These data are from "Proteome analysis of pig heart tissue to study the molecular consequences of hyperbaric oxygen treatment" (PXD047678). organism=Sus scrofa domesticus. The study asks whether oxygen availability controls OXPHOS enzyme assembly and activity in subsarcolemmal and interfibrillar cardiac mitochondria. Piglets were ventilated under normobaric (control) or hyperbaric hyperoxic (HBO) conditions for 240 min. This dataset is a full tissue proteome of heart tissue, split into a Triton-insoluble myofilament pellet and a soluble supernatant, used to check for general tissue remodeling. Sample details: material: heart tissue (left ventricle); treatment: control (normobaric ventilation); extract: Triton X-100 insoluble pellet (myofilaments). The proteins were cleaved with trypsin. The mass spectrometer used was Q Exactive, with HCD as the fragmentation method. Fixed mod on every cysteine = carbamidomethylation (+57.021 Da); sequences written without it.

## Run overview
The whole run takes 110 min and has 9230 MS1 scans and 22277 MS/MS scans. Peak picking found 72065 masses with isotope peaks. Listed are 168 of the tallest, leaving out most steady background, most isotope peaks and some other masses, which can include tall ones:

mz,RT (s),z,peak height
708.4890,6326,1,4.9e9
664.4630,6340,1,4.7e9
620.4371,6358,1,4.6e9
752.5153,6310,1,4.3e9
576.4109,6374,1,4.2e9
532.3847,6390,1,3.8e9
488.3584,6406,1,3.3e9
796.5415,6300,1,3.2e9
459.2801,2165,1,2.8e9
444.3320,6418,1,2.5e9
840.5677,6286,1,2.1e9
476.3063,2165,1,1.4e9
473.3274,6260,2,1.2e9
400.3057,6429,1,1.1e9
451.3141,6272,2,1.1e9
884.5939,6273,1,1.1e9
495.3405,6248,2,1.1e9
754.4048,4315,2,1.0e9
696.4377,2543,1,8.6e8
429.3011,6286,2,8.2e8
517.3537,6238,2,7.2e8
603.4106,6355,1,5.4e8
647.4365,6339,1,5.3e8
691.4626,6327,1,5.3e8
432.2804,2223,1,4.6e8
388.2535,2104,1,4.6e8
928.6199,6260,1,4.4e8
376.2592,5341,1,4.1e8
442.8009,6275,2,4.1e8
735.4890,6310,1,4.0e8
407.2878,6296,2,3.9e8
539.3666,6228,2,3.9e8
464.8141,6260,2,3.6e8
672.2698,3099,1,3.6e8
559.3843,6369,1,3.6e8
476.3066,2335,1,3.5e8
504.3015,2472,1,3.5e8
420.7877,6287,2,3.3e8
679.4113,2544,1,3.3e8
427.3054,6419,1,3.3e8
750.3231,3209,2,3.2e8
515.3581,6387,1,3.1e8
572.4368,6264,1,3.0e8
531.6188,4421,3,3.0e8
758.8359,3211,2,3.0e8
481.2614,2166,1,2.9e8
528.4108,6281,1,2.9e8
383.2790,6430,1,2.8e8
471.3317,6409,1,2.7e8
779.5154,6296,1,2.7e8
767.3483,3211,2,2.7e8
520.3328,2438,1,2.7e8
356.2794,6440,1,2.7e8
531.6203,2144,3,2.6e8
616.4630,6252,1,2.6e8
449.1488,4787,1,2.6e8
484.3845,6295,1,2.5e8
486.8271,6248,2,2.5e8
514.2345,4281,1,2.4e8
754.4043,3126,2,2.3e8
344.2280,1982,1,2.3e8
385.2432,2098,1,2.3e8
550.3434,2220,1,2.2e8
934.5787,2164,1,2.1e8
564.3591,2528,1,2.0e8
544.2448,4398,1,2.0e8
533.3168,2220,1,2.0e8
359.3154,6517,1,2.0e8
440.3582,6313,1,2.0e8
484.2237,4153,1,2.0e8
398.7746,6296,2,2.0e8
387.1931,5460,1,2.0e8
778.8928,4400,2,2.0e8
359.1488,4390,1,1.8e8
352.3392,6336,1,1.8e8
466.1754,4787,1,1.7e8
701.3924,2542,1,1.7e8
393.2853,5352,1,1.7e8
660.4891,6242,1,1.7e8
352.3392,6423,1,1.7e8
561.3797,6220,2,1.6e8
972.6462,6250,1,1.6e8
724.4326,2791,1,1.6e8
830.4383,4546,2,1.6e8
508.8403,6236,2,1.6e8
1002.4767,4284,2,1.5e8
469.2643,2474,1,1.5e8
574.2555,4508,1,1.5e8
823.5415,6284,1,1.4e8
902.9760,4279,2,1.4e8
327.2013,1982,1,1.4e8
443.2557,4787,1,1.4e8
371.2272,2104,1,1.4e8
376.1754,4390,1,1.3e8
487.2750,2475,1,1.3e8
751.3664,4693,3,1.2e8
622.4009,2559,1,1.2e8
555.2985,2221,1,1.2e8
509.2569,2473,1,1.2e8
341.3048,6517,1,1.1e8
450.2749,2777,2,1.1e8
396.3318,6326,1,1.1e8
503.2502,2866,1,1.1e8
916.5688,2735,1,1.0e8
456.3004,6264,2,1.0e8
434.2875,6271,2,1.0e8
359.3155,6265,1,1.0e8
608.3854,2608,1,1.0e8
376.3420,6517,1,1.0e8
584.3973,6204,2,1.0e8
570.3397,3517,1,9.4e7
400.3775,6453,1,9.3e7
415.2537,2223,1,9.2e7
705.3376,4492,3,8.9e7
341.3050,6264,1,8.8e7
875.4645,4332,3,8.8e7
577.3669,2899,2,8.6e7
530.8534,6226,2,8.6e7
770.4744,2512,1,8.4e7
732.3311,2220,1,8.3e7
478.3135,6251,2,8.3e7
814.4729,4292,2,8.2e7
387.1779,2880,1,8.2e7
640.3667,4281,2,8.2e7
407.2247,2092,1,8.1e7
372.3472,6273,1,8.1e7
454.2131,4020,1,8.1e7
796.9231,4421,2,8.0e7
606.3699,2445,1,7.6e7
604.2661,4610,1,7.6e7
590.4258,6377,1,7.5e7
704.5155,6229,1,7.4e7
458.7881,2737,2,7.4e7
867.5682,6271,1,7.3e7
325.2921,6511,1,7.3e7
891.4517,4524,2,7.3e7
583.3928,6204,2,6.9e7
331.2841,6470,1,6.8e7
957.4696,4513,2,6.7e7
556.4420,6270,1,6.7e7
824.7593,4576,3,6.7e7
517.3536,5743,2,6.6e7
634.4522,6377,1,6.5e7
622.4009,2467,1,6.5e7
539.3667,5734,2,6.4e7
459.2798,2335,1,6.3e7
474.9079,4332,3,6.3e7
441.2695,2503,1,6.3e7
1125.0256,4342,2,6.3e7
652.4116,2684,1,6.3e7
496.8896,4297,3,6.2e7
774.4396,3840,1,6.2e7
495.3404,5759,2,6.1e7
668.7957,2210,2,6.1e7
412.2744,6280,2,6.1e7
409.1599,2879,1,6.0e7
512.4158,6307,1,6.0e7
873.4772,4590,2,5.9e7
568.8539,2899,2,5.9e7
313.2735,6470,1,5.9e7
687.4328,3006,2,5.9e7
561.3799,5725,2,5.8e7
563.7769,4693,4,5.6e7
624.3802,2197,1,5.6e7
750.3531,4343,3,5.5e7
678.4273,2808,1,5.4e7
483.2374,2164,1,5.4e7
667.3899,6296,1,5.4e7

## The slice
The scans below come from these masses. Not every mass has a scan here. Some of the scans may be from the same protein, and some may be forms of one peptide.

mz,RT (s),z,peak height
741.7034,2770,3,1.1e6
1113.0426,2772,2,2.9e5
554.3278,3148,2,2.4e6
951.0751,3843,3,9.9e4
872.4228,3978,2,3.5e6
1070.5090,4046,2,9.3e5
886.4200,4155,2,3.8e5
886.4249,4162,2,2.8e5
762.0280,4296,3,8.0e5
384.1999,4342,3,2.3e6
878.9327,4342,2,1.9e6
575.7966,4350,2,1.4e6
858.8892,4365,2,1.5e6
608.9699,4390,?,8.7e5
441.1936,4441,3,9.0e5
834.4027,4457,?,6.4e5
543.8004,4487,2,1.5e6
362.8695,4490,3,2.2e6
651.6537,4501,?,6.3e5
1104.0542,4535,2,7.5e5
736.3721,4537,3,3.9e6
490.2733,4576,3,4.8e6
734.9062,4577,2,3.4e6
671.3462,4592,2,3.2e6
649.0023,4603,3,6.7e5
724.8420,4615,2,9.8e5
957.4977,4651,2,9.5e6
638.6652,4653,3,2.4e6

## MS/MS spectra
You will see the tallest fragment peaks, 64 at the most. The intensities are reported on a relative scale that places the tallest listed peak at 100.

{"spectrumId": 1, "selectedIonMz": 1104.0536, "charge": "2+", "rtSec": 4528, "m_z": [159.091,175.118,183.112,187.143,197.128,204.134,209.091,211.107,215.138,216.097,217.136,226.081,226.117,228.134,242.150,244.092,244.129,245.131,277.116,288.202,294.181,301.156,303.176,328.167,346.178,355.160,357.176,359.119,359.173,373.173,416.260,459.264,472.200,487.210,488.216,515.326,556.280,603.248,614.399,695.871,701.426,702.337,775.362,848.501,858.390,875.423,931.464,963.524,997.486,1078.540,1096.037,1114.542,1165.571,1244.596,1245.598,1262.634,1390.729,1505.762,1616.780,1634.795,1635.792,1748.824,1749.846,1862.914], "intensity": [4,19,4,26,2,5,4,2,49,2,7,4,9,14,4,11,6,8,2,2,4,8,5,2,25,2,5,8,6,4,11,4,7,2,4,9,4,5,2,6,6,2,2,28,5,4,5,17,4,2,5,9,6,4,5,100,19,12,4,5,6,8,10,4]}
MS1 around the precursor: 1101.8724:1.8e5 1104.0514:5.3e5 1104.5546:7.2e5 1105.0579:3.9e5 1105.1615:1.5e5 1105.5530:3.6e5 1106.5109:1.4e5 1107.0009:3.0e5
Shortlist:
1) TLMLNEDKPSDDFSVVLQR, probability 99%
Source protein: Sarcalumenin (SRL, F1RK48)
Fragment annotation: y11 = 1262.63; b2 = 215.14; y7 = 848.50; a2 = 187.14; b3 = 346.18; y12 = 1390.73; y1 = 175.12; y8 = 963.52; int LN = 228.13; y13 = 1505.76; y3 = 416.26; int NE = 244.09; y4 = 515.33; y15 = 1748.82; int NED = 359.12; int LM = 245.13; int LM-CO = 217.14; int LNED = 472.20; int MLN = 359.17; y14 isotope = 1635.79; y10 = 1165.57; y6 = 701.43; int DK = 244.13; y12++ = 695.87; y2 = 303.18; y11-NH3 = 1245.60; y14 = 1634.80; int LNE = 357.18; y16++ = 931.46; int MLNE = 488.22; b5-NH3 = 556.28; b11 = 1244.60; int NE-H2O = 226.08; int EDK = 373.17; b4 = 459.26; y14-H2O = 1616.78; int LQ = 242.15; y5 = 614.40; b2-H2O = 197.13; b3-H2O = 328.17; y9 = 1078.54; int EDK-H2O = 355.16; int NEDK = 487.21; b6 = 702.34; int NE-CO = 216.10

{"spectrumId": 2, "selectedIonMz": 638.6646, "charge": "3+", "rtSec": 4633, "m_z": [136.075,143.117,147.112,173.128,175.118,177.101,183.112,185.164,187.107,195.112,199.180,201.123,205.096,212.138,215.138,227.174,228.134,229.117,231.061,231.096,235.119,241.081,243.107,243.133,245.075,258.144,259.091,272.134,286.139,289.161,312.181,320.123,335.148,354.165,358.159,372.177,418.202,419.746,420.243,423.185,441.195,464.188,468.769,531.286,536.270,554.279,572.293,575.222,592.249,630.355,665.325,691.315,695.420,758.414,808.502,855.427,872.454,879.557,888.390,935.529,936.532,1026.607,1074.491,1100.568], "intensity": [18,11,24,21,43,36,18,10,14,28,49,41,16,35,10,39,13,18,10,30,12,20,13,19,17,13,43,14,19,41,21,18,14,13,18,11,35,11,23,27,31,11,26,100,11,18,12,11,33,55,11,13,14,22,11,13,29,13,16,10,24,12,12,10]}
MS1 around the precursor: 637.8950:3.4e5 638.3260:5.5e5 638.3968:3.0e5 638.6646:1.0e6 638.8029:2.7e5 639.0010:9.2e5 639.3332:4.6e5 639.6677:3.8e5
Shortlist:
1) EEISLLEDLNQVIENR, probability 99%
Source protein: Sarcalumenin (SRL, F1RK48)
Fragment annotation: y4 = 531.29; y5 = 630.36; y1 = 175.12; b2 = 259.09; y2 = 289.16; y3 = 418.20; b4-H2O = 441.20; a2 = 231.10; y7 = 872.45; y6 = 758.41; b2-H2O = 241.08; int LED = 358.16; b5-H2O = 554.28; y2-NH3 = 272.13; b3-H2O = 354.17; y7-NH3 = 855.43; b5 = 572.29; b3 = 372.18; y9 = 1100.57

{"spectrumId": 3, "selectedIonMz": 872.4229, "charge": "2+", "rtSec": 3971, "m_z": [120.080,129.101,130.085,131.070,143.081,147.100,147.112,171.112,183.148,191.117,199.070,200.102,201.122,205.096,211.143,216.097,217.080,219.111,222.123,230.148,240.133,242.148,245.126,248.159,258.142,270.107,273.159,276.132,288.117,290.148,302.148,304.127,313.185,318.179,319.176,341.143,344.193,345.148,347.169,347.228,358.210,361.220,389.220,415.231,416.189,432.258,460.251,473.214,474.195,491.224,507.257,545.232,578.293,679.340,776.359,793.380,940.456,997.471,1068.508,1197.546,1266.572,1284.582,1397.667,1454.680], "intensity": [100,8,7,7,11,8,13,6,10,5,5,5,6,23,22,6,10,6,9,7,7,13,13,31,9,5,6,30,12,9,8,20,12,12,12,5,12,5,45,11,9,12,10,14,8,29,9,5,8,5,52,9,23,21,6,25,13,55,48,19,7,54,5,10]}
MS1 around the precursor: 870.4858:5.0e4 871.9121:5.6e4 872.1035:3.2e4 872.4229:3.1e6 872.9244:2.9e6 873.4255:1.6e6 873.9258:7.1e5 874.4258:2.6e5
Shortlist:
1) AAFGLSEAGFNTACVTK, probability 99%
Source protein: Succinate dehydrogenase [ubiquinone] flavoprotein subunit, mitochondrial (SDHA, Q0QF01)
Fragment annotation: imm. F = 120.08; y9 = 997.47; y12 = 1284.58; y4 = 507.26; y10 = 1068.51; b4 = 347.17; y2 = 248.16; int AFG = 276.13; a5 = 432.26; y7 = 793.38; int FG = 205.10; y5 = 578.29; y6 = 679.34; y11 = 1197.55; y1 = 147.11; y8 = 940.46; int FGL = 318.18; a4 = 319.18; int SEA = 288.12; y3 = 347.23; b2 = 143.08; int SE = 217.08; y14 = 1454.68; b5 = 460.25; int GLS = 258.14; b3 = 290.15; y1-H2O = 129.10; int GLS-H2O = 240.13; y12-H2O = 1266.57; y2-H2O = 230.15; y1-NH3 = 130.09; int LS = 201.12; int NT = 216.10; y7-NH3 = 776.36; int AF = 219.11; int GL = 171.11; int SEA-H2O = 270.11; int AF-CO = 191.12; y13 = 1397.67; int SE-H2O = 199.07

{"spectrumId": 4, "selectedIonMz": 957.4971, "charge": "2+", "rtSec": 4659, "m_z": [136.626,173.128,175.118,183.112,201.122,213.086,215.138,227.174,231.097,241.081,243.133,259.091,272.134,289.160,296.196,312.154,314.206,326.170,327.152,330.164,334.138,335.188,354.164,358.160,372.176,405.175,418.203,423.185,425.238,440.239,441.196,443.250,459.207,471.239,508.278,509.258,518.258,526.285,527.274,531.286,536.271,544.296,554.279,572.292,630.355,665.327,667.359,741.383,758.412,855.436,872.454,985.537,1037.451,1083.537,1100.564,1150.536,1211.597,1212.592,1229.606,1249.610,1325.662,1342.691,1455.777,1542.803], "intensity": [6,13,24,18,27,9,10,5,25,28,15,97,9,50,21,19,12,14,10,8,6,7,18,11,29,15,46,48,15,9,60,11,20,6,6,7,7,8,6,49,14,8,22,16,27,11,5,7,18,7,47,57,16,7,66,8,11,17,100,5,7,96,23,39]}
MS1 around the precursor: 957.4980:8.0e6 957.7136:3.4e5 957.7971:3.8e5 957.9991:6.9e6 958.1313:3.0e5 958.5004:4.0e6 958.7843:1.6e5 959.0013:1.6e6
The same neutral mass as scan 2, at another charge and at about the same time. The peaks in common include scan 2's y1, y2, y3, y4, y5, y6, y7 and y9.
Shortlist:
1) EEISLLEDLNQVIENR, probability 99%
Source protein: Sarcalumenin (SRL, F1RK48)
Fragment annotation: y10 = 1229.61; b2 = 259.09; y11 = 1342.69; y9 = 1100.56; b4-H2O = 441.20; y8 = 985.54; y2 = 289.16; y4 = 531.29; y7 = 872.45; y3 = 418.20; y13 = 1542.80; b3 = 372.18; b2-H2O = 241.08; int IS = 201.12; y5 = 630.36; a2 = 231.10; y1 = 175.12; y12 = 1455.78; b5-H2O = 554.28; int ISL-H2O = 296.20; b4 = 459.21; int EIS-H2O = 312.15; int IS-H2O = 183.11; y6 = 758.41; b3-H2O = 354.16; y10-H2O isotope = 1212.59; b5 = 572.29; int EI = 243.13; int IS-CO = 173.13; int ISL = 314.21; y10-H2O = 1211.60; int EISL = 443.25; int LED = 358.16; int EI-CO = 215.14; y2-NH3 = 272.13; int EIS = 330.16; a5 = 544.30; y11-NH3 = 1325.66; y7-NH3 = 855.44; y9-NH3 = 1083.54; y6-NH3 = 741.38; int LLED = 471.24; b6-H2O = 667.36; int LL = 227.17

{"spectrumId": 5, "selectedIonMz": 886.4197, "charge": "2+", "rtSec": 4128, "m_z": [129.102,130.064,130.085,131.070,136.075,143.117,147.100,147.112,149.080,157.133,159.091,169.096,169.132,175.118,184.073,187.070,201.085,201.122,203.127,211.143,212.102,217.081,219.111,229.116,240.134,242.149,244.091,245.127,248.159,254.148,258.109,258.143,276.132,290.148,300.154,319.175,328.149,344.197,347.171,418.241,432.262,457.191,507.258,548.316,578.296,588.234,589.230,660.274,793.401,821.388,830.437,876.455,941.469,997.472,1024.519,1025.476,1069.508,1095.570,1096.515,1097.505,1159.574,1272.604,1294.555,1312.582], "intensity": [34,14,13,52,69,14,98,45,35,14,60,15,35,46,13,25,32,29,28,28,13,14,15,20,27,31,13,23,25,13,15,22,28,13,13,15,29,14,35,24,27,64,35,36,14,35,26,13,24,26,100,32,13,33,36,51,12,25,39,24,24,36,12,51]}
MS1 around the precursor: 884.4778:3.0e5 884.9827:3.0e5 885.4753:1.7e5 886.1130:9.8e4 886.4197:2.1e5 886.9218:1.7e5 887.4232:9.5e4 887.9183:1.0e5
Compared with scan 3, this peptide measures about 27.99 Da heavier. Shared peaks include scan 3's b3, b4, y1, y2, y4 and y5. Shifted by that mass: that scan's y7 to 821.39, y9 to 1025.48, y10 to 1096.52, y12 to 1312.58.
Shortlist:
1) AAFGLSEAGFNT[Formyl]ACVTK, probability 85%
Source protein: Succinate dehydrogenase [ubiquinone] flavoprotein subunit, mitochondrial (SDHA, Q0QF01)
Fragment annotation: y9 = 1025.48; y12 = 1312.58; y1 = 147.11; y10 = 1096.52; b4 = 347.17; y4 = 507.26; y1-H2O = 129.10; y7 = 821.39; y2 = 248.16; a4 = 319.18; y5 = 578.30; y1-NH3 = 130.09; b3 = 290.15; y12-H2O = 1294.56

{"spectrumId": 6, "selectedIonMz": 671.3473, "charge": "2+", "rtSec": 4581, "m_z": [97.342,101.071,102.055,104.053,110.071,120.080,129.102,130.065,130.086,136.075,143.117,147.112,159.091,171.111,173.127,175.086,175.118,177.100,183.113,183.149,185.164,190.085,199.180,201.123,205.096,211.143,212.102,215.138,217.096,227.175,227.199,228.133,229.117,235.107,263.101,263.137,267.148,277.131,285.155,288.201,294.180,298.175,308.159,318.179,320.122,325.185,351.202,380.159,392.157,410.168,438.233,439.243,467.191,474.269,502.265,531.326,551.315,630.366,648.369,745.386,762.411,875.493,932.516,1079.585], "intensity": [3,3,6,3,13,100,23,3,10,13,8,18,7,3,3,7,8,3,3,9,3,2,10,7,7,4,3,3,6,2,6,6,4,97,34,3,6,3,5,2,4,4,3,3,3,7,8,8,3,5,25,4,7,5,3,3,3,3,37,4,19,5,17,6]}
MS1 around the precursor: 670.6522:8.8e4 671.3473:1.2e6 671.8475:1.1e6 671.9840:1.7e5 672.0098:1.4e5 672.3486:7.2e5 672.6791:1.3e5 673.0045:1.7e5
Shortlist:
1) DFFGINPISGFK, probability 99%
Source protein: Sarcalumenin (SRL, F1RK48)
Fragment annotation: imm. F = 120.08; a2 = 235.11; y6 = 648.37; b2 = 263.10; y4 = 438.23; y1-H2O = 129.10; y7 = 762.41; y1 = 147.11; y9 = 932.52; y1-NH3 = 130.09; int PI-CO = 183.15; y3 = 351.20; int GI-CO = 143.12; int IS = 201.12; b4 = 467.19; int INP = 325.19; int FG = 205.10; int IN = 228.13; y10 = 1079.59; y8 = 875.49; int GIN = 285.16; b3 = 410.17; y2 = 294.18; int PIS = 298.18; y7-NH3 = 745.39; int PI = 211.14; int NP = 212.10; int GI = 171.11; int IS-CO = 173.13; int IS-H2O = 183.11; y5 = 551.32; int PISGF = 502.27; int FG-CO = 177.10; b3-H2O = 392.16; int FGI = 318.18

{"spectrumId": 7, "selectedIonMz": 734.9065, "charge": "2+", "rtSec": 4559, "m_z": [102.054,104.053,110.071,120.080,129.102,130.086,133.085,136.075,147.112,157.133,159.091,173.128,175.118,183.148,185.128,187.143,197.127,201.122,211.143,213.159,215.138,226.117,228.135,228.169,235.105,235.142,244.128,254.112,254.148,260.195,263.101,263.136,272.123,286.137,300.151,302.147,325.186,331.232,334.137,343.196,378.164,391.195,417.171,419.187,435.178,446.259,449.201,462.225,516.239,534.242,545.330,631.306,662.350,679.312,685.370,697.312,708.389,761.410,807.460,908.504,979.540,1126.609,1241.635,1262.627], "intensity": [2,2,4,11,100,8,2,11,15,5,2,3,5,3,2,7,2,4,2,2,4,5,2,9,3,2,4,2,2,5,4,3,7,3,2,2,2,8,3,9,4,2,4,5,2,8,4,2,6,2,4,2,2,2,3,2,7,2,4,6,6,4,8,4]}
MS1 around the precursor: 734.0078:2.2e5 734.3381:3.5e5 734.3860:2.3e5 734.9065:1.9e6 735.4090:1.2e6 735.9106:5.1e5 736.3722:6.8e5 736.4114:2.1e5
Shortlist:
1) VKDFATVYVDAIK, probability 99%
Source protein: Apolipoprotein A-I (APOA1, P18648)
Fragment annotation: y1-H2O = 129.10; y1 = 147.11; imm. Y = 136.08; imm. F = 120.08; b2 = 228.17; b3 = 343.20; y11 = 1241.64; y1-NH3 = 130.09; y4 = 446.26; y3 = 331.23; y6 = 708.39; y8 = 908.50; y9 = 979.54; y2 = 260.20; y10 = 1126.61; y7 = 807.46; int YVDA = 449.20; y5 = 545.33; int YVD = 378.16; int DFA = 334.14; y12++ = 685.37; int VDA = 286.14; b3-H2O = 325.19; b2-NH3 = 211.14; int KDF = 391.20; int DAI = 300.15; b7 = 761.41; b6 = 662.35

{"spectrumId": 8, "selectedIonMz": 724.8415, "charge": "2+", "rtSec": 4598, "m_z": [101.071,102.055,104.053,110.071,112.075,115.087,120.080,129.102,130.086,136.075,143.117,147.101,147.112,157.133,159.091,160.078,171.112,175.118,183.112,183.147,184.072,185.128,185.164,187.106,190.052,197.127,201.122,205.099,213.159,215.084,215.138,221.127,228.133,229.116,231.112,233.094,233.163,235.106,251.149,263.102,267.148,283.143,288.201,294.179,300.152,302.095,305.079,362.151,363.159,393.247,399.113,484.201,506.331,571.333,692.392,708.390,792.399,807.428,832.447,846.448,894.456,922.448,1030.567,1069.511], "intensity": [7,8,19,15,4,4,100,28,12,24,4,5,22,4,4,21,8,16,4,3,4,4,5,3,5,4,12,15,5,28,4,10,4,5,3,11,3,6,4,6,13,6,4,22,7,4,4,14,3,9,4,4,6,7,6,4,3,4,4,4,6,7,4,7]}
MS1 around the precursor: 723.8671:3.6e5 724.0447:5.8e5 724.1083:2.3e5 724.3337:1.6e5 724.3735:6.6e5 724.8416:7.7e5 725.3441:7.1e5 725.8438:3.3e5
Shortlist:
1) MTFFS[Formyl]DGELVFK, probability 90%
Source protein: Sarcalumenin (SRL, F1RK48)
Fragment annotation: imm. F = 120.08; b2-H2O = 215.08; y1-H2O = 129.10; y2 = 294.18; y1 = 147.11; imm. M = 104.05; a2 = 205.10; b3-H2O = 362.15; y1-NH3 = 130.09; b2 = 233.09; y3 = 393.25; imm. E = 102.06; int GEL = 300.15; y9 = 1069.51; y8 = 922.45; int FS[Formyl]-CO = 235.11; y6 = 692.39; int FS[Formyl] = 263.10; y4 = 506.33; int LV-CO = 185.16; int LV = 213.16; int DGE = 302.10

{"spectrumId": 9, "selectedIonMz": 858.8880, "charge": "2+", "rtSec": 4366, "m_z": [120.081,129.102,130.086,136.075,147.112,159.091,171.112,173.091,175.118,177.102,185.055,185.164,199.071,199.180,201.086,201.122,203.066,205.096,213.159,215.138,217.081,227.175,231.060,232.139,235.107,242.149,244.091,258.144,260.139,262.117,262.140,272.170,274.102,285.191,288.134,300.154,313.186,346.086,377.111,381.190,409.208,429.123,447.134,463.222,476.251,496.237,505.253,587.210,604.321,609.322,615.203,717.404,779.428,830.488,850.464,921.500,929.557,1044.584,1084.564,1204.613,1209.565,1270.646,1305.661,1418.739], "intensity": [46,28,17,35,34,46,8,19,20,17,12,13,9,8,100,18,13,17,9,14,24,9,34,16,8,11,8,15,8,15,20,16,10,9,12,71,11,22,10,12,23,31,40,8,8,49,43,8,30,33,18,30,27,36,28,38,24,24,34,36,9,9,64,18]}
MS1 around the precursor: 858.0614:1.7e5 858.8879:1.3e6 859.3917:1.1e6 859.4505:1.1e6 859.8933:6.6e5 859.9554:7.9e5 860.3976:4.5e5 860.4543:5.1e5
Shortlist:
1) DDDTWYAAGILSFDK, probability 99%
Source protein: Haptoglobin (HP, Q8SPS7)
Fragment annotation: y4 = 496.24; imm. F = 120.08; imm. W = 159.09; b4 = 447.13; y9 = 921.50; imm. Y = 136.08; y1 = 147.11; y10 = 1084.56; b2 = 231.06; y5 = 609.32; b4-H2O = 429.12; y8 = 850.46; y1-H2O = 129.10; y7 = 779.43; int DT = 217.08; y3 = 409.21; b3 = 346.09; y2 = 262.14; b5-H2O = 615.20; int LS = 201.12; y1-NH3 = 130.09; a2 = 203.07; int TW = 288.13; int AAGI = 313.19; int AGI = 242.15; y11 = 1270.65; int DT-H2O = 199.07; int IL = 227.18; int IL-CO = 199.18; int YA = 235.11; int GI = 171.11; int TW-CO = 260.14
Probably mixed in: AEVITCDVLLVCIGR, 2+, precursor 859.45. Ions: y1 = 175.12; b2 = 201.09; y2 = 232.14; b3 = 300.15; y4 = 505.25; y5 = 604.32; y6 = 717.40; y7 = 830.49; y8 = 929.56; y9 = 1044.58; y10 = 1204.61; y11 = 1305.66; y12 = 1418.74

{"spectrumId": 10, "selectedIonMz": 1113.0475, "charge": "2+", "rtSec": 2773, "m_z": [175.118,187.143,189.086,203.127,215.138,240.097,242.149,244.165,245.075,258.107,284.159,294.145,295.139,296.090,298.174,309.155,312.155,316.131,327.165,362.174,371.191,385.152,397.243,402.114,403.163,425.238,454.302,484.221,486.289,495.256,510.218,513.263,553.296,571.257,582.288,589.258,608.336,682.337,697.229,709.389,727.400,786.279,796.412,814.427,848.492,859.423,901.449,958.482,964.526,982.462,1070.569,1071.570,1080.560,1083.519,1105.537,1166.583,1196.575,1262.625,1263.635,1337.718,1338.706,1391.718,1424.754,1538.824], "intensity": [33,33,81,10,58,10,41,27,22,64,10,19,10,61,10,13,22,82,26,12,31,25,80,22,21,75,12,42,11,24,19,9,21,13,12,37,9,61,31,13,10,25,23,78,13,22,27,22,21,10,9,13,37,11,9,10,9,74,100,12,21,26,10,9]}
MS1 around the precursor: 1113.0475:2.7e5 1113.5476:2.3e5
Shortlist:
1) TLM[Oxidation]LN[Deamidated]EDKPSDDFSVVLQR with an M+1 precursor, probability 45%
2) TLM[Oxidation]LNEDKPSDDFSVVLQR with an M+2 precursor, probability 10%
Source protein: Sarcalumenin (SRL, F1RK48), if the peptide is right
Fragment annotation under the best match: y11 isotope = 1263.64; y11 = 1262.63; b2 = 215.14; a2 = 187.14; y1 = 175.12; y7 = 848.49; b3 = 362.17; b3-CH4SO = 298.17

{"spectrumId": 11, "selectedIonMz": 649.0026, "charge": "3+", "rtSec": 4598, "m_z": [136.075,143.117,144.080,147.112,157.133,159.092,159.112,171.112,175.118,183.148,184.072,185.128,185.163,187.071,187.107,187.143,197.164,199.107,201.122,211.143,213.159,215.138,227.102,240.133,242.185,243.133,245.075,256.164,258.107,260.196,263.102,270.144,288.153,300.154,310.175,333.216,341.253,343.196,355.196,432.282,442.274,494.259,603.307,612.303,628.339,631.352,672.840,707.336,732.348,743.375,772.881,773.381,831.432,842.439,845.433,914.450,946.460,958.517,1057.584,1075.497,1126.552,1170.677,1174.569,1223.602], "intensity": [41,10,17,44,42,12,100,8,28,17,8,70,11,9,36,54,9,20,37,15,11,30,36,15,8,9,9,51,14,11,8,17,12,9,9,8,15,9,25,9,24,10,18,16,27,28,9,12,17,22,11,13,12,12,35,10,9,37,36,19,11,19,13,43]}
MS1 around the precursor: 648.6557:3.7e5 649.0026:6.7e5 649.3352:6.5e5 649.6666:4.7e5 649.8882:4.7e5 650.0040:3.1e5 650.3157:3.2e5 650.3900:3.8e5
Shortlist:
1) SVTLAEGLVEDHFDVSVK, probability 99%
Source protein: Endoplasmic reticulum aminopeptidase 1 (A0A8D0ZA67)
Fragment annotation: a2 = 159.11; y1 = 147.11; b2 = 187.11; y9 = 1075.50; b3-H2O = 270.14; int AEG = 258.11; y10 = 1174.57; y14++ isotope = 773.38; b3 = 288.15; y7 = 831.43; y14++ = 772.88; y8 = 946.46; y4 = 432.28; int EGL = 300.15; y12++ = 672.84; y3 = 333.22

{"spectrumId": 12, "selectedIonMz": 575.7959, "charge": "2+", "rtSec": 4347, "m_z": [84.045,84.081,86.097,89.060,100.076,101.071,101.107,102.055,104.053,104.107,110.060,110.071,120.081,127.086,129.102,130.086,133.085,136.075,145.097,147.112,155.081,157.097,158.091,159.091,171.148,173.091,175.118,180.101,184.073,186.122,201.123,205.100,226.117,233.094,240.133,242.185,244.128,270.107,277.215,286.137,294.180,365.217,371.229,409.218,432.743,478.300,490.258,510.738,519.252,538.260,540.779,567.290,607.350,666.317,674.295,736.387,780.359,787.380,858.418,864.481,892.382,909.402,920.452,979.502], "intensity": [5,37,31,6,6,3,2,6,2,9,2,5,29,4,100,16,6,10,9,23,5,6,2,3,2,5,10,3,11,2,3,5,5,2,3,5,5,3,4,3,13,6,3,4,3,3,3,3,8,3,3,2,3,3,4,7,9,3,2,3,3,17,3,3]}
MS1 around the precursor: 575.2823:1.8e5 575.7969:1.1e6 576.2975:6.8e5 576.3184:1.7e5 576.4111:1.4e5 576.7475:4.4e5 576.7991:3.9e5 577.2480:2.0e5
Shortlist:
1) LKENQEFSR, probability 99%
Source protein: Nipsnap homolog 2 (NIPSNAP2, A0A8D0UQL2)
Fragment annotation: imm. K-NH3 = 84.08; imm. L/I = 86.10; imm. F = 120.08; y7 = 909.40; y1 = 175.12; y6 = 780.36; y8++ = 519.25; imm. E = 102.06; imm. E-H2O = 84.05; b2 = 242.19; y3 = 409.22; y5 = 666.32; imm. Q = 101.07; y4 = 538.26; b3 = 371.23; y7-NH3 = 892.38; y8-NH3++ = 510.74; y1-NH3 = 158.09; imm. K = 101.11

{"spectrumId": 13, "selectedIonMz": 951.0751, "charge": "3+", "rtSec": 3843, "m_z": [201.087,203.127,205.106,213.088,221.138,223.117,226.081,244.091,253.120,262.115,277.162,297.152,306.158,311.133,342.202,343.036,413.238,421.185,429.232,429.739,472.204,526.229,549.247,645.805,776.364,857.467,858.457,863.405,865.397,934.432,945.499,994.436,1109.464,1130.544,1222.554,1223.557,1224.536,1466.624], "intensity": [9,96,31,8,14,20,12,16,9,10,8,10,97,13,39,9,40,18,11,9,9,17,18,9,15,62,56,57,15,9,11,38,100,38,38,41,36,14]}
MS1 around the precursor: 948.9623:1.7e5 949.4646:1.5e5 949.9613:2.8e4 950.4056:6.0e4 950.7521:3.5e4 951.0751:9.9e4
Shortlist:
1) EAQNTCAM[Oxidation]LTTFN[Deamidated]EIDMSNIQDMR with an M+1 precursor, probability 85%
Source protein: Dihydrolipoyllysine-residue succinyltransferase component of 2-oxoglutarate dehydrogenase complex, mitochondrial (DLST, Q9N0F1)
Fragment annotation: y9 = 1109.46; y2 = 306.16; y7 = 863.41; y10 isotope = 1223.56; y8 = 994.44; y10 = 1222.55; y4 = 549.25; y3 = 421.19; b5-H2O = 526.23; int QD = 244.09; y6 = 776.36; y12 = 1466.62; b3-H2O = 311.13; b2 = 201.09

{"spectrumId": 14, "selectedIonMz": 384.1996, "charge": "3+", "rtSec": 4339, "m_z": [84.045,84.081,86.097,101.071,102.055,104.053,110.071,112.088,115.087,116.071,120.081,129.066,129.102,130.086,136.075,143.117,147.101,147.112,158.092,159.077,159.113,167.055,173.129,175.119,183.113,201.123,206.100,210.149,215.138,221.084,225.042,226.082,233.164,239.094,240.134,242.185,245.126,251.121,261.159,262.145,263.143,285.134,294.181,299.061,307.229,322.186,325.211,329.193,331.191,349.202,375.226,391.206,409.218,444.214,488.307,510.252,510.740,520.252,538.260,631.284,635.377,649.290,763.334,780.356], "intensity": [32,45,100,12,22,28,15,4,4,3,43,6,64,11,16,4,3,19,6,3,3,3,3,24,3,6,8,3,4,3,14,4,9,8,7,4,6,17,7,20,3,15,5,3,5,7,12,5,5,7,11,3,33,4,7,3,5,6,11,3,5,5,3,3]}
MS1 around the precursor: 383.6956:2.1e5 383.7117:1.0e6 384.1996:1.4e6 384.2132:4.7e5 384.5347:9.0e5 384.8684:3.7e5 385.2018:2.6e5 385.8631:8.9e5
Same neutral mass as scan 12, at another charge and at about the same time. Shared peaks include scan 12's b2, y1, y3, y4 and y6.
Shortlist:
1) LKENQEFSR, probability 99%
Source protein: Nipsnap homolog 2 (NIPSNAP2, A0A8D0UQL2)
Fragment annotation: imm. L/I = 86.10; imm. K-NH3 = 84.08; imm. F = 120.08; y3 = 409.22; imm. E-H2O = 84.05; y1 = 175.12; imm. E = 102.06; imm. Q = 101.07; y4 = 538.26; y2-NH3 = 245.13; y4-H2O = 520.25; y1-NH3 = 158.09; y8-NH3++ = 510.74; y5-NH3 = 649.29; b2 = 242.19; imm. R-NH3 = 112.09; y3-H2O = 391.21; y6 = 780.36; y8-H2O++ = 510.25; y6-NH3 = 763.33

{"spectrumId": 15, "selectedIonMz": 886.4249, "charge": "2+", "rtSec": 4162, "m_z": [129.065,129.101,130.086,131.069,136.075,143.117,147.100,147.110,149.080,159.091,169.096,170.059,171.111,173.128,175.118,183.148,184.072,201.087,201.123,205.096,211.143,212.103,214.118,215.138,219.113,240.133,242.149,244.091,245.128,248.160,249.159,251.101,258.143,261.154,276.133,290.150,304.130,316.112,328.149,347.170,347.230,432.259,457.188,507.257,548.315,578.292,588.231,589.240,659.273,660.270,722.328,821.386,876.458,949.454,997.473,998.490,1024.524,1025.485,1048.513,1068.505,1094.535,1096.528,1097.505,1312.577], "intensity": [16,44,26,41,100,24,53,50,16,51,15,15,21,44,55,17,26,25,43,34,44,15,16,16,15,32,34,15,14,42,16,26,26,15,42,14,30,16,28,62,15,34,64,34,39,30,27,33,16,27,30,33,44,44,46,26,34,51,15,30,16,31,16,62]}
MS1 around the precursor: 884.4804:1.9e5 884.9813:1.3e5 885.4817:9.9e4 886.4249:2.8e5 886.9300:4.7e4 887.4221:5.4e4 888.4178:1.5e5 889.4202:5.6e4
The same precursor as scan 5. A modification may sit on another residue here, which would move the fragments between the two sites. The peaks in common include that scan's b3, b4, y1, y2, y4, y5 and y12.
Shortlist:
1) AAFGLS[Formyl]EAGFNTACVTK, probability 85%
Source protein: Succinate dehydrogenase [ubiquinone] flavoprotein subunit, mitochondrial (SDHA, Q0QF01)
Fragment annotation: b4 = 347.17; y12 = 1312.58; y1 = 147.11; y9 = 997.47; y1-H2O = 129.10; y2 = 248.16; int AFG = 276.13; y4 = 507.26; y10 = 1068.51; y5 = 578.29; y1-NH3 = 130.09; int S[Formyl]EA = 316.11; y3 = 347.23; b3 = 290.15

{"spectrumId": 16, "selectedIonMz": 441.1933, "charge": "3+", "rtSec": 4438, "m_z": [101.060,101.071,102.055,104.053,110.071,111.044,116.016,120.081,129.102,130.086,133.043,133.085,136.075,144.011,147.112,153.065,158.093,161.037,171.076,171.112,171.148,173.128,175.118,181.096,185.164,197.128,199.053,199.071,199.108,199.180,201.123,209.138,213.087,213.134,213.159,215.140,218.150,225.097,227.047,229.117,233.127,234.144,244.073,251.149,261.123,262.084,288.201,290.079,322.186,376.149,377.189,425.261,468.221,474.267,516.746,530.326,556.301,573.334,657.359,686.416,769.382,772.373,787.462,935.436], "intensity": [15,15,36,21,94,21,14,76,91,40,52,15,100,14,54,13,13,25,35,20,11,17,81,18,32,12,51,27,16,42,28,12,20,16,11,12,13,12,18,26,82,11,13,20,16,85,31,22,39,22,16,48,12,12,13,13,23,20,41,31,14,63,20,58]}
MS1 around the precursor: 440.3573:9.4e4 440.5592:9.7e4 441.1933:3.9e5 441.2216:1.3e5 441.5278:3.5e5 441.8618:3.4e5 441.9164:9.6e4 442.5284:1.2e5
Shortlist:
1) CEPYDTMHLR, probability 99%
Source protein: NADH dehydrogenase [ubiquinone] 1 alpha subcomplex subunit 9, mitochondrial (NDUFA9, A0A287AE88)
Fragment annotation: imm. Y = 136.08; imm. H = 110.07; a2 = 262.08; y1 = 175.12; y6 = 772.37; y7 = 935.44; a1 = 133.04; y3 = 425.26; imm. E = 102.06; y2 = 288.20; y4 = 556.30; b2 = 290.08; int PYD = 376.15; imm. M = 104.05; y3++ = 213.13; y8++ = 516.75; y1-NH3 = 158.09; y7++ = 468.22

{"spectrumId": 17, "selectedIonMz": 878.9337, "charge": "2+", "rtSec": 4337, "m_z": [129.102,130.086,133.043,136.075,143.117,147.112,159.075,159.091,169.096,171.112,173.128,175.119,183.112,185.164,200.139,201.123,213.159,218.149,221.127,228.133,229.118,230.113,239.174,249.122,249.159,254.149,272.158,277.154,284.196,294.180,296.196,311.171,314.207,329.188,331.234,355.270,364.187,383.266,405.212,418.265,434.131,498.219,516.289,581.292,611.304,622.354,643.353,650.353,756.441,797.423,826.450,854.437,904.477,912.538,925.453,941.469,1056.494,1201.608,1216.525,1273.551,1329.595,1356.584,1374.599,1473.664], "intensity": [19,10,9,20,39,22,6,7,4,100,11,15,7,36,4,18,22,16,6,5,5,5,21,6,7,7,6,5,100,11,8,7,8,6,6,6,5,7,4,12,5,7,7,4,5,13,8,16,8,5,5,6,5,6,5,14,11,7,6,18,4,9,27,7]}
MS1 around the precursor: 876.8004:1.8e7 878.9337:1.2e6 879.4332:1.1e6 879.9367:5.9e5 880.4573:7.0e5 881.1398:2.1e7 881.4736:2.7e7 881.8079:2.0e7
Shortlist:
1) AVLVTGCDS[Formyl]GFGFSLAK, probability 55%
2) AVLVTGCDSGFGFS[Formyl]LAK, probability 5%
Source protein: D-beta-hydroxybutyrate dehydrogenase, mitochondrial (BDH1, A0A8D1QNX0), if the peptide is right
Fragment annotation under the best match: b2 = 171.11; b3 = 284.20; a2 = 143.12; int VL-CO = 185.16; y13 = 1374.60; int VL = 213.16; y1 = 147.11; y1-H2O = 129.10; y2-NH3 = 201.12; y12 = 1273.55; y2 = 218.15; y9 = 941.47; y6 = 622.35; y4 = 418.27; y10 = 1056.49; y1-NH3 = 130.09; imm. C(cam) = 133.04; y13-H2O = 1356.58; y3-NH3 = 314.21; y14 = 1473.66; int SLA-H2O = 254.15; b4 = 383.27; int SLA = 272.16; y11 = 1216.53; a4 = 355.27; int TG = 159.08; y3 = 331.23; y8 = 826.45; int TGCD = 434.13; y8-NH3++ = 405.21; y2-H2O = 200.14

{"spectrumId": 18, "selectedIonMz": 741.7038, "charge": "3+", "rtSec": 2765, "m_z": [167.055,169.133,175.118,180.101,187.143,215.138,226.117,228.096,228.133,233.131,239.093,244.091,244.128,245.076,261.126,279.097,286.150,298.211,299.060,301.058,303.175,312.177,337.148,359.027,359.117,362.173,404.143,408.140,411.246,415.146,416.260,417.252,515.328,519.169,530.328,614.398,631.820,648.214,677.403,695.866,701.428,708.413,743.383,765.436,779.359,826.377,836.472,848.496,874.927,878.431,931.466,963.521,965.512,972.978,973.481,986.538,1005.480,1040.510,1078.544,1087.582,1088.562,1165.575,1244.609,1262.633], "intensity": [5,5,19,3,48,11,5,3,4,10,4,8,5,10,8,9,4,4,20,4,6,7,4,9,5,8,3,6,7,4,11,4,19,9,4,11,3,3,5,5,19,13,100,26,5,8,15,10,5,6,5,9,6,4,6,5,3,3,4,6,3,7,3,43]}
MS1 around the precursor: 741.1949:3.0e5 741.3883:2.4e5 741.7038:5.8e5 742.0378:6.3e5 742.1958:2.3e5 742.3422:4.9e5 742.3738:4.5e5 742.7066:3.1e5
Against scan 1, the neutral mass is about 16.00 Da heavier. Shared peaks include scan 1's y6, y7, y8, y9, y10, y11, y12++ and y16++. Shifted by that mass: that scan's b3 to 362.17.
Shortlist:
1) TLM[Oxidation]LNEDKPSDDFSVVLQR, probability 99%
Source protein: Sarcalumenin (SRL, F1RK48)
Fragment annotation: a2 = 187.14; y11 = 1262.63; y1 = 175.12; y6 = 701.43; y4 = 515.33; y3 = 416.26; b2 = 215.14; y5 = 614.40; y7 = 848.50; y8 = 963.52; b3 = 362.17; y10 = 1165.58; y2 = 303.18; y12++ = 695.87; y15++ = 874.93; y16++ = 931.47; int NED = 359.12; int PSDD = 415.15; y9 = 1078.54; y2-NH3 = 286.15; y11++ = 631.82; b9-H2O = 1040.51

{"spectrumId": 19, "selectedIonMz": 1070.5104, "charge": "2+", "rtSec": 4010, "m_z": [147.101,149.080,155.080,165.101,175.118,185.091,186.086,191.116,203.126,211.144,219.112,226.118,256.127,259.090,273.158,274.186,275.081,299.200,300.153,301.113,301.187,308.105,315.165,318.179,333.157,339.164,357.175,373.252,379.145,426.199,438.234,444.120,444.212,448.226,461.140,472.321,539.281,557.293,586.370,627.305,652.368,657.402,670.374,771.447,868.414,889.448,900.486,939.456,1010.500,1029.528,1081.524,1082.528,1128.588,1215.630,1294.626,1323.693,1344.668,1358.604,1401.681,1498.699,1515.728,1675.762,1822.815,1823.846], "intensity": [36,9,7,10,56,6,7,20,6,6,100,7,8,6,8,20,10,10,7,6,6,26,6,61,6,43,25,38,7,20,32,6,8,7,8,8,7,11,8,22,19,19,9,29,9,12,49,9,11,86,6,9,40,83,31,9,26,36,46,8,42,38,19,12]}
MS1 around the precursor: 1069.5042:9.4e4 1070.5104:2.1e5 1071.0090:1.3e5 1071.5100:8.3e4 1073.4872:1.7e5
Shortlist:
1) FAVFCNGESVEENANVVVR, probability 99%
Source protein: Ryanodine receptor 2 (A0A4X1UPM2)
Fragment annotation: b2 = 219.11; y9 = 1029.53; y11 = 1215.63; b3 = 318.18; y1 = 175.12; y8 = 900.49; y13 = 1401.68; y14 = 1515.73; y10 = 1128.59; y3 = 373.25; y15 = 1675.76; y7 = 771.45; y12 = 1344.67; int FC = 308.11; a2 = 191.12; y2 = 274.19; y16 = 1822.82; y6 = 657.40; int CN = 275.08; y4 = 472.32; y5 = 586.37; y14-NH3 = 1498.70; int CNGE = 461.14; int NA = 186.09; int EE = 259.09; int NGE = 301.11

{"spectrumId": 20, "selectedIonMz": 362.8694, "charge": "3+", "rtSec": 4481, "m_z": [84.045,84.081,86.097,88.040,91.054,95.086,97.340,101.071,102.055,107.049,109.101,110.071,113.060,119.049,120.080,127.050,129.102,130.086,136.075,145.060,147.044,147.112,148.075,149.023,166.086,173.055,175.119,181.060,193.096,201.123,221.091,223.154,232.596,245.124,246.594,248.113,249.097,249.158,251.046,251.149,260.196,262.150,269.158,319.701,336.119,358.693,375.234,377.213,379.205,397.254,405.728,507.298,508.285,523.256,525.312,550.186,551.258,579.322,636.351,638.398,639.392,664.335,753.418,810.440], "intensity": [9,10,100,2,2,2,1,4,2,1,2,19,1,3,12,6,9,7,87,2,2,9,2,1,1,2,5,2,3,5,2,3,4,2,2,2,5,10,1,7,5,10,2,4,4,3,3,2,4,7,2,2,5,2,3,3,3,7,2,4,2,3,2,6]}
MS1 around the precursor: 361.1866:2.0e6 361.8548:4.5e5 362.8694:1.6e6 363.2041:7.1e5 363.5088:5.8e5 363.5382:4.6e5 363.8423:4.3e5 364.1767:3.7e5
Shortlist:
1) LYGDLQHLK, probability 99%
Source protein: Succinate dehydrogenase [ubiquinone] flavoprotein subunit, mitochondrial (SDHA, Q0QF01)
Fragment annotation: imm. L/I = 86.10; imm. Y = 136.08; imm. H = 110.07; imm. K-NH3 = 84.08; a2 = 249.16; imm. Q-NH3 = 84.05; y1-H2O = 129.10; y1 = 147.11; y3 = 397.25; int HL = 251.15; y1-NH3 = 130.09; y7 = 810.44; y2 = 260.20; y4-NH3 = 508.29; imm. Q = 101.07; int LQH = 379.21; y5 = 638.40; int YGD = 336.12; y5++ = 319.70; int HL-CO = 223.15; y4 = 525.31; int YG-CO = 193.10; y7++ = 405.73; int GD = 173.06; int YG = 221.09; imm. D = 88.04; int GD-CO = 145.06; y4-H2O = 507.30; y6++ = 377.21; y6 = 753.42

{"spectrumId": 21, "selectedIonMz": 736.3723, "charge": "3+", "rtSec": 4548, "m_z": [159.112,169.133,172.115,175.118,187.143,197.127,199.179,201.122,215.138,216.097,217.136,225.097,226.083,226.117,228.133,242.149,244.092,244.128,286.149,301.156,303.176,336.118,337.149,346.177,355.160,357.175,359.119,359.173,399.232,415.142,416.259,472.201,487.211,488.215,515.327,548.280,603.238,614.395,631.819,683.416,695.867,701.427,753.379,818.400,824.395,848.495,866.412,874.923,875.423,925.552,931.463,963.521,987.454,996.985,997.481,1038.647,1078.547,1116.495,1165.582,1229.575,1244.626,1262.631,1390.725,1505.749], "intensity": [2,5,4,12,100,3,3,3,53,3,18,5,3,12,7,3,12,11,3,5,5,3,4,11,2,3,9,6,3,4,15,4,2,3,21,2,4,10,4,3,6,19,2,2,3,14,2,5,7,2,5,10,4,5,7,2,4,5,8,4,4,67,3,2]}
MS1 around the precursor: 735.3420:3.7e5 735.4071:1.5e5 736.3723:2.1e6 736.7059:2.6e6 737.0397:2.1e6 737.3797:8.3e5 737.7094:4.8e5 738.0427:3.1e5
Same neutral mass as scan 1, in a different charge state and at about the same time. The peaks in common include that scan's y8, y9, y10, y11, y12, y12++, y13 and y16++.
Shortlist:
1) TLMLNEDKPSDDFSVVLQR, probability 99%
Source protein: Sarcalumenin (SRL, F1RK48)
Fragment annotation: a2 = 187.14; y11 = 1262.63; b2 = 215.14; y4 = 515.33; y6 = 701.43; y3 = 416.26; y7 = 848.50; y1 = 175.12; int NE = 244.09; int DK = 244.13; b3 = 346.18; y8 = 963.52; y5 = 614.40; int NED = 359.12; y10 = 1165.58; y17++ isotope = 997.48; y15++ isotope = 875.42; int LN = 228.13; y12++ = 695.87; int MLN = 359.17; y2 = 303.18; y17++ = 996.99; y16++ = 931.46; y15++ = 874.92; y9 = 1078.55; int LNED = 472.20; y11++ = 631.82; y11-H2O = 1244.63; int PSDD = 415.14; int NE-CO = 216.10; y2-NH3 = 286.15; y12 = 1390.73; y3-NH3 = 399.23; b2-H2O = 197.13; y6-H2O = 683.42; int LNE = 357.18; int MLNE = 488.22; int LQ = 242.15; int NE-H2O = 226.08; y13 = 1505.75; y15-NH3++ = 866.41; y13++ = 753.38; int NEDK = 487.21

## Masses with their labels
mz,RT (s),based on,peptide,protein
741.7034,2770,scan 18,TLM[Oxidation]LNEDKPSDDFSVVLQR,SRL
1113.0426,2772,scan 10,TLM[Oxidation]LN[Deamidated]EDKPSDDFSVVLQR with an M+1 precursor (only a guess),"SRL, if the peptide is right"
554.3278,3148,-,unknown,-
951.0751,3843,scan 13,EAQNTCAM[Oxidation]LTTFN[Deamidated]EIDMSNIQDMR with an M+1 precursor,DLST
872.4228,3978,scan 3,AAFGLSEAGFNTACVTK,SDHA
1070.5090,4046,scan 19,FAVFCNGESVEENANVVVR,Ryanodine receptor 2 (A0A4X1UPM2)
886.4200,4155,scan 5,AAFGLSEAGFNT[Formyl]ACVTK,SDHA
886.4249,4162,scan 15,AAFGLS[Formyl]EAGFNTACVTK,SDHA
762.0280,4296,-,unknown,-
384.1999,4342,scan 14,LKENQEFSR,NIPSNAP2
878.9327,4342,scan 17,AVLVTGCDS[Formyl]GFGFSLAK (uncertain),"BDH1, if the peptide is right"
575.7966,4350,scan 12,LKENQEFSR,NIPSNAP2
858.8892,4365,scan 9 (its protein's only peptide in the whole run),DDDTWYAAGILSFDK,HP (rests on one peptide)
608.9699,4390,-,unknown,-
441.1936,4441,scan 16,CEPYDTMHLR,NDUFA9
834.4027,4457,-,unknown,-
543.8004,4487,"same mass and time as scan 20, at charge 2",LYGDLQHLK,SDHA
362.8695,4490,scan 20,LYGDLQHLK,SDHA
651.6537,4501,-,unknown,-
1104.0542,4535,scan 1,TLMLNEDKPSDDFSVVLQR,SRL
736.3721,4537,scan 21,TLMLNEDKPSDDFSVVLQR,SRL
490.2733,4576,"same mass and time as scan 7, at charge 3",VKDFATVYVDAIK,APOA1
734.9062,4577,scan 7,VKDFATVYVDAIK,APOA1
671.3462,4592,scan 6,DFFGINPISGFK,SRL
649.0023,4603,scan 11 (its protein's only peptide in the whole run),SVTLAEGLVEDHFDVSVK,Endoplasmic reticulum aminopeptidase 1 (A0A8D0ZA67) (rests on one peptide)
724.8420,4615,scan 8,MTFFS[Formyl]DGELVFK,SRL
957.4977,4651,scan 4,EEISLLEDLNQVIENR,SRL
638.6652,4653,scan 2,EEISLLEDLNQVIENR,SRL

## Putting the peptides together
- Scans 1, 2, 4, 6, 8, 18 and 21: 4 peptides of Sarcalumenin (SRL, F1RK48). These scans cover residues 372-390, 641-656, 689-700 and 734-745 of its 804 residues. Scan 10 may belong here too.
- Scans 3, 5, 15 and 20: 2 peptides of Succinate dehydrogenase [ubiquinone] flavoprotein subunit, mitochondrial (SDHA, Q0QF01). These scans cover residues 76-92 and 542-550 of its 664 residues.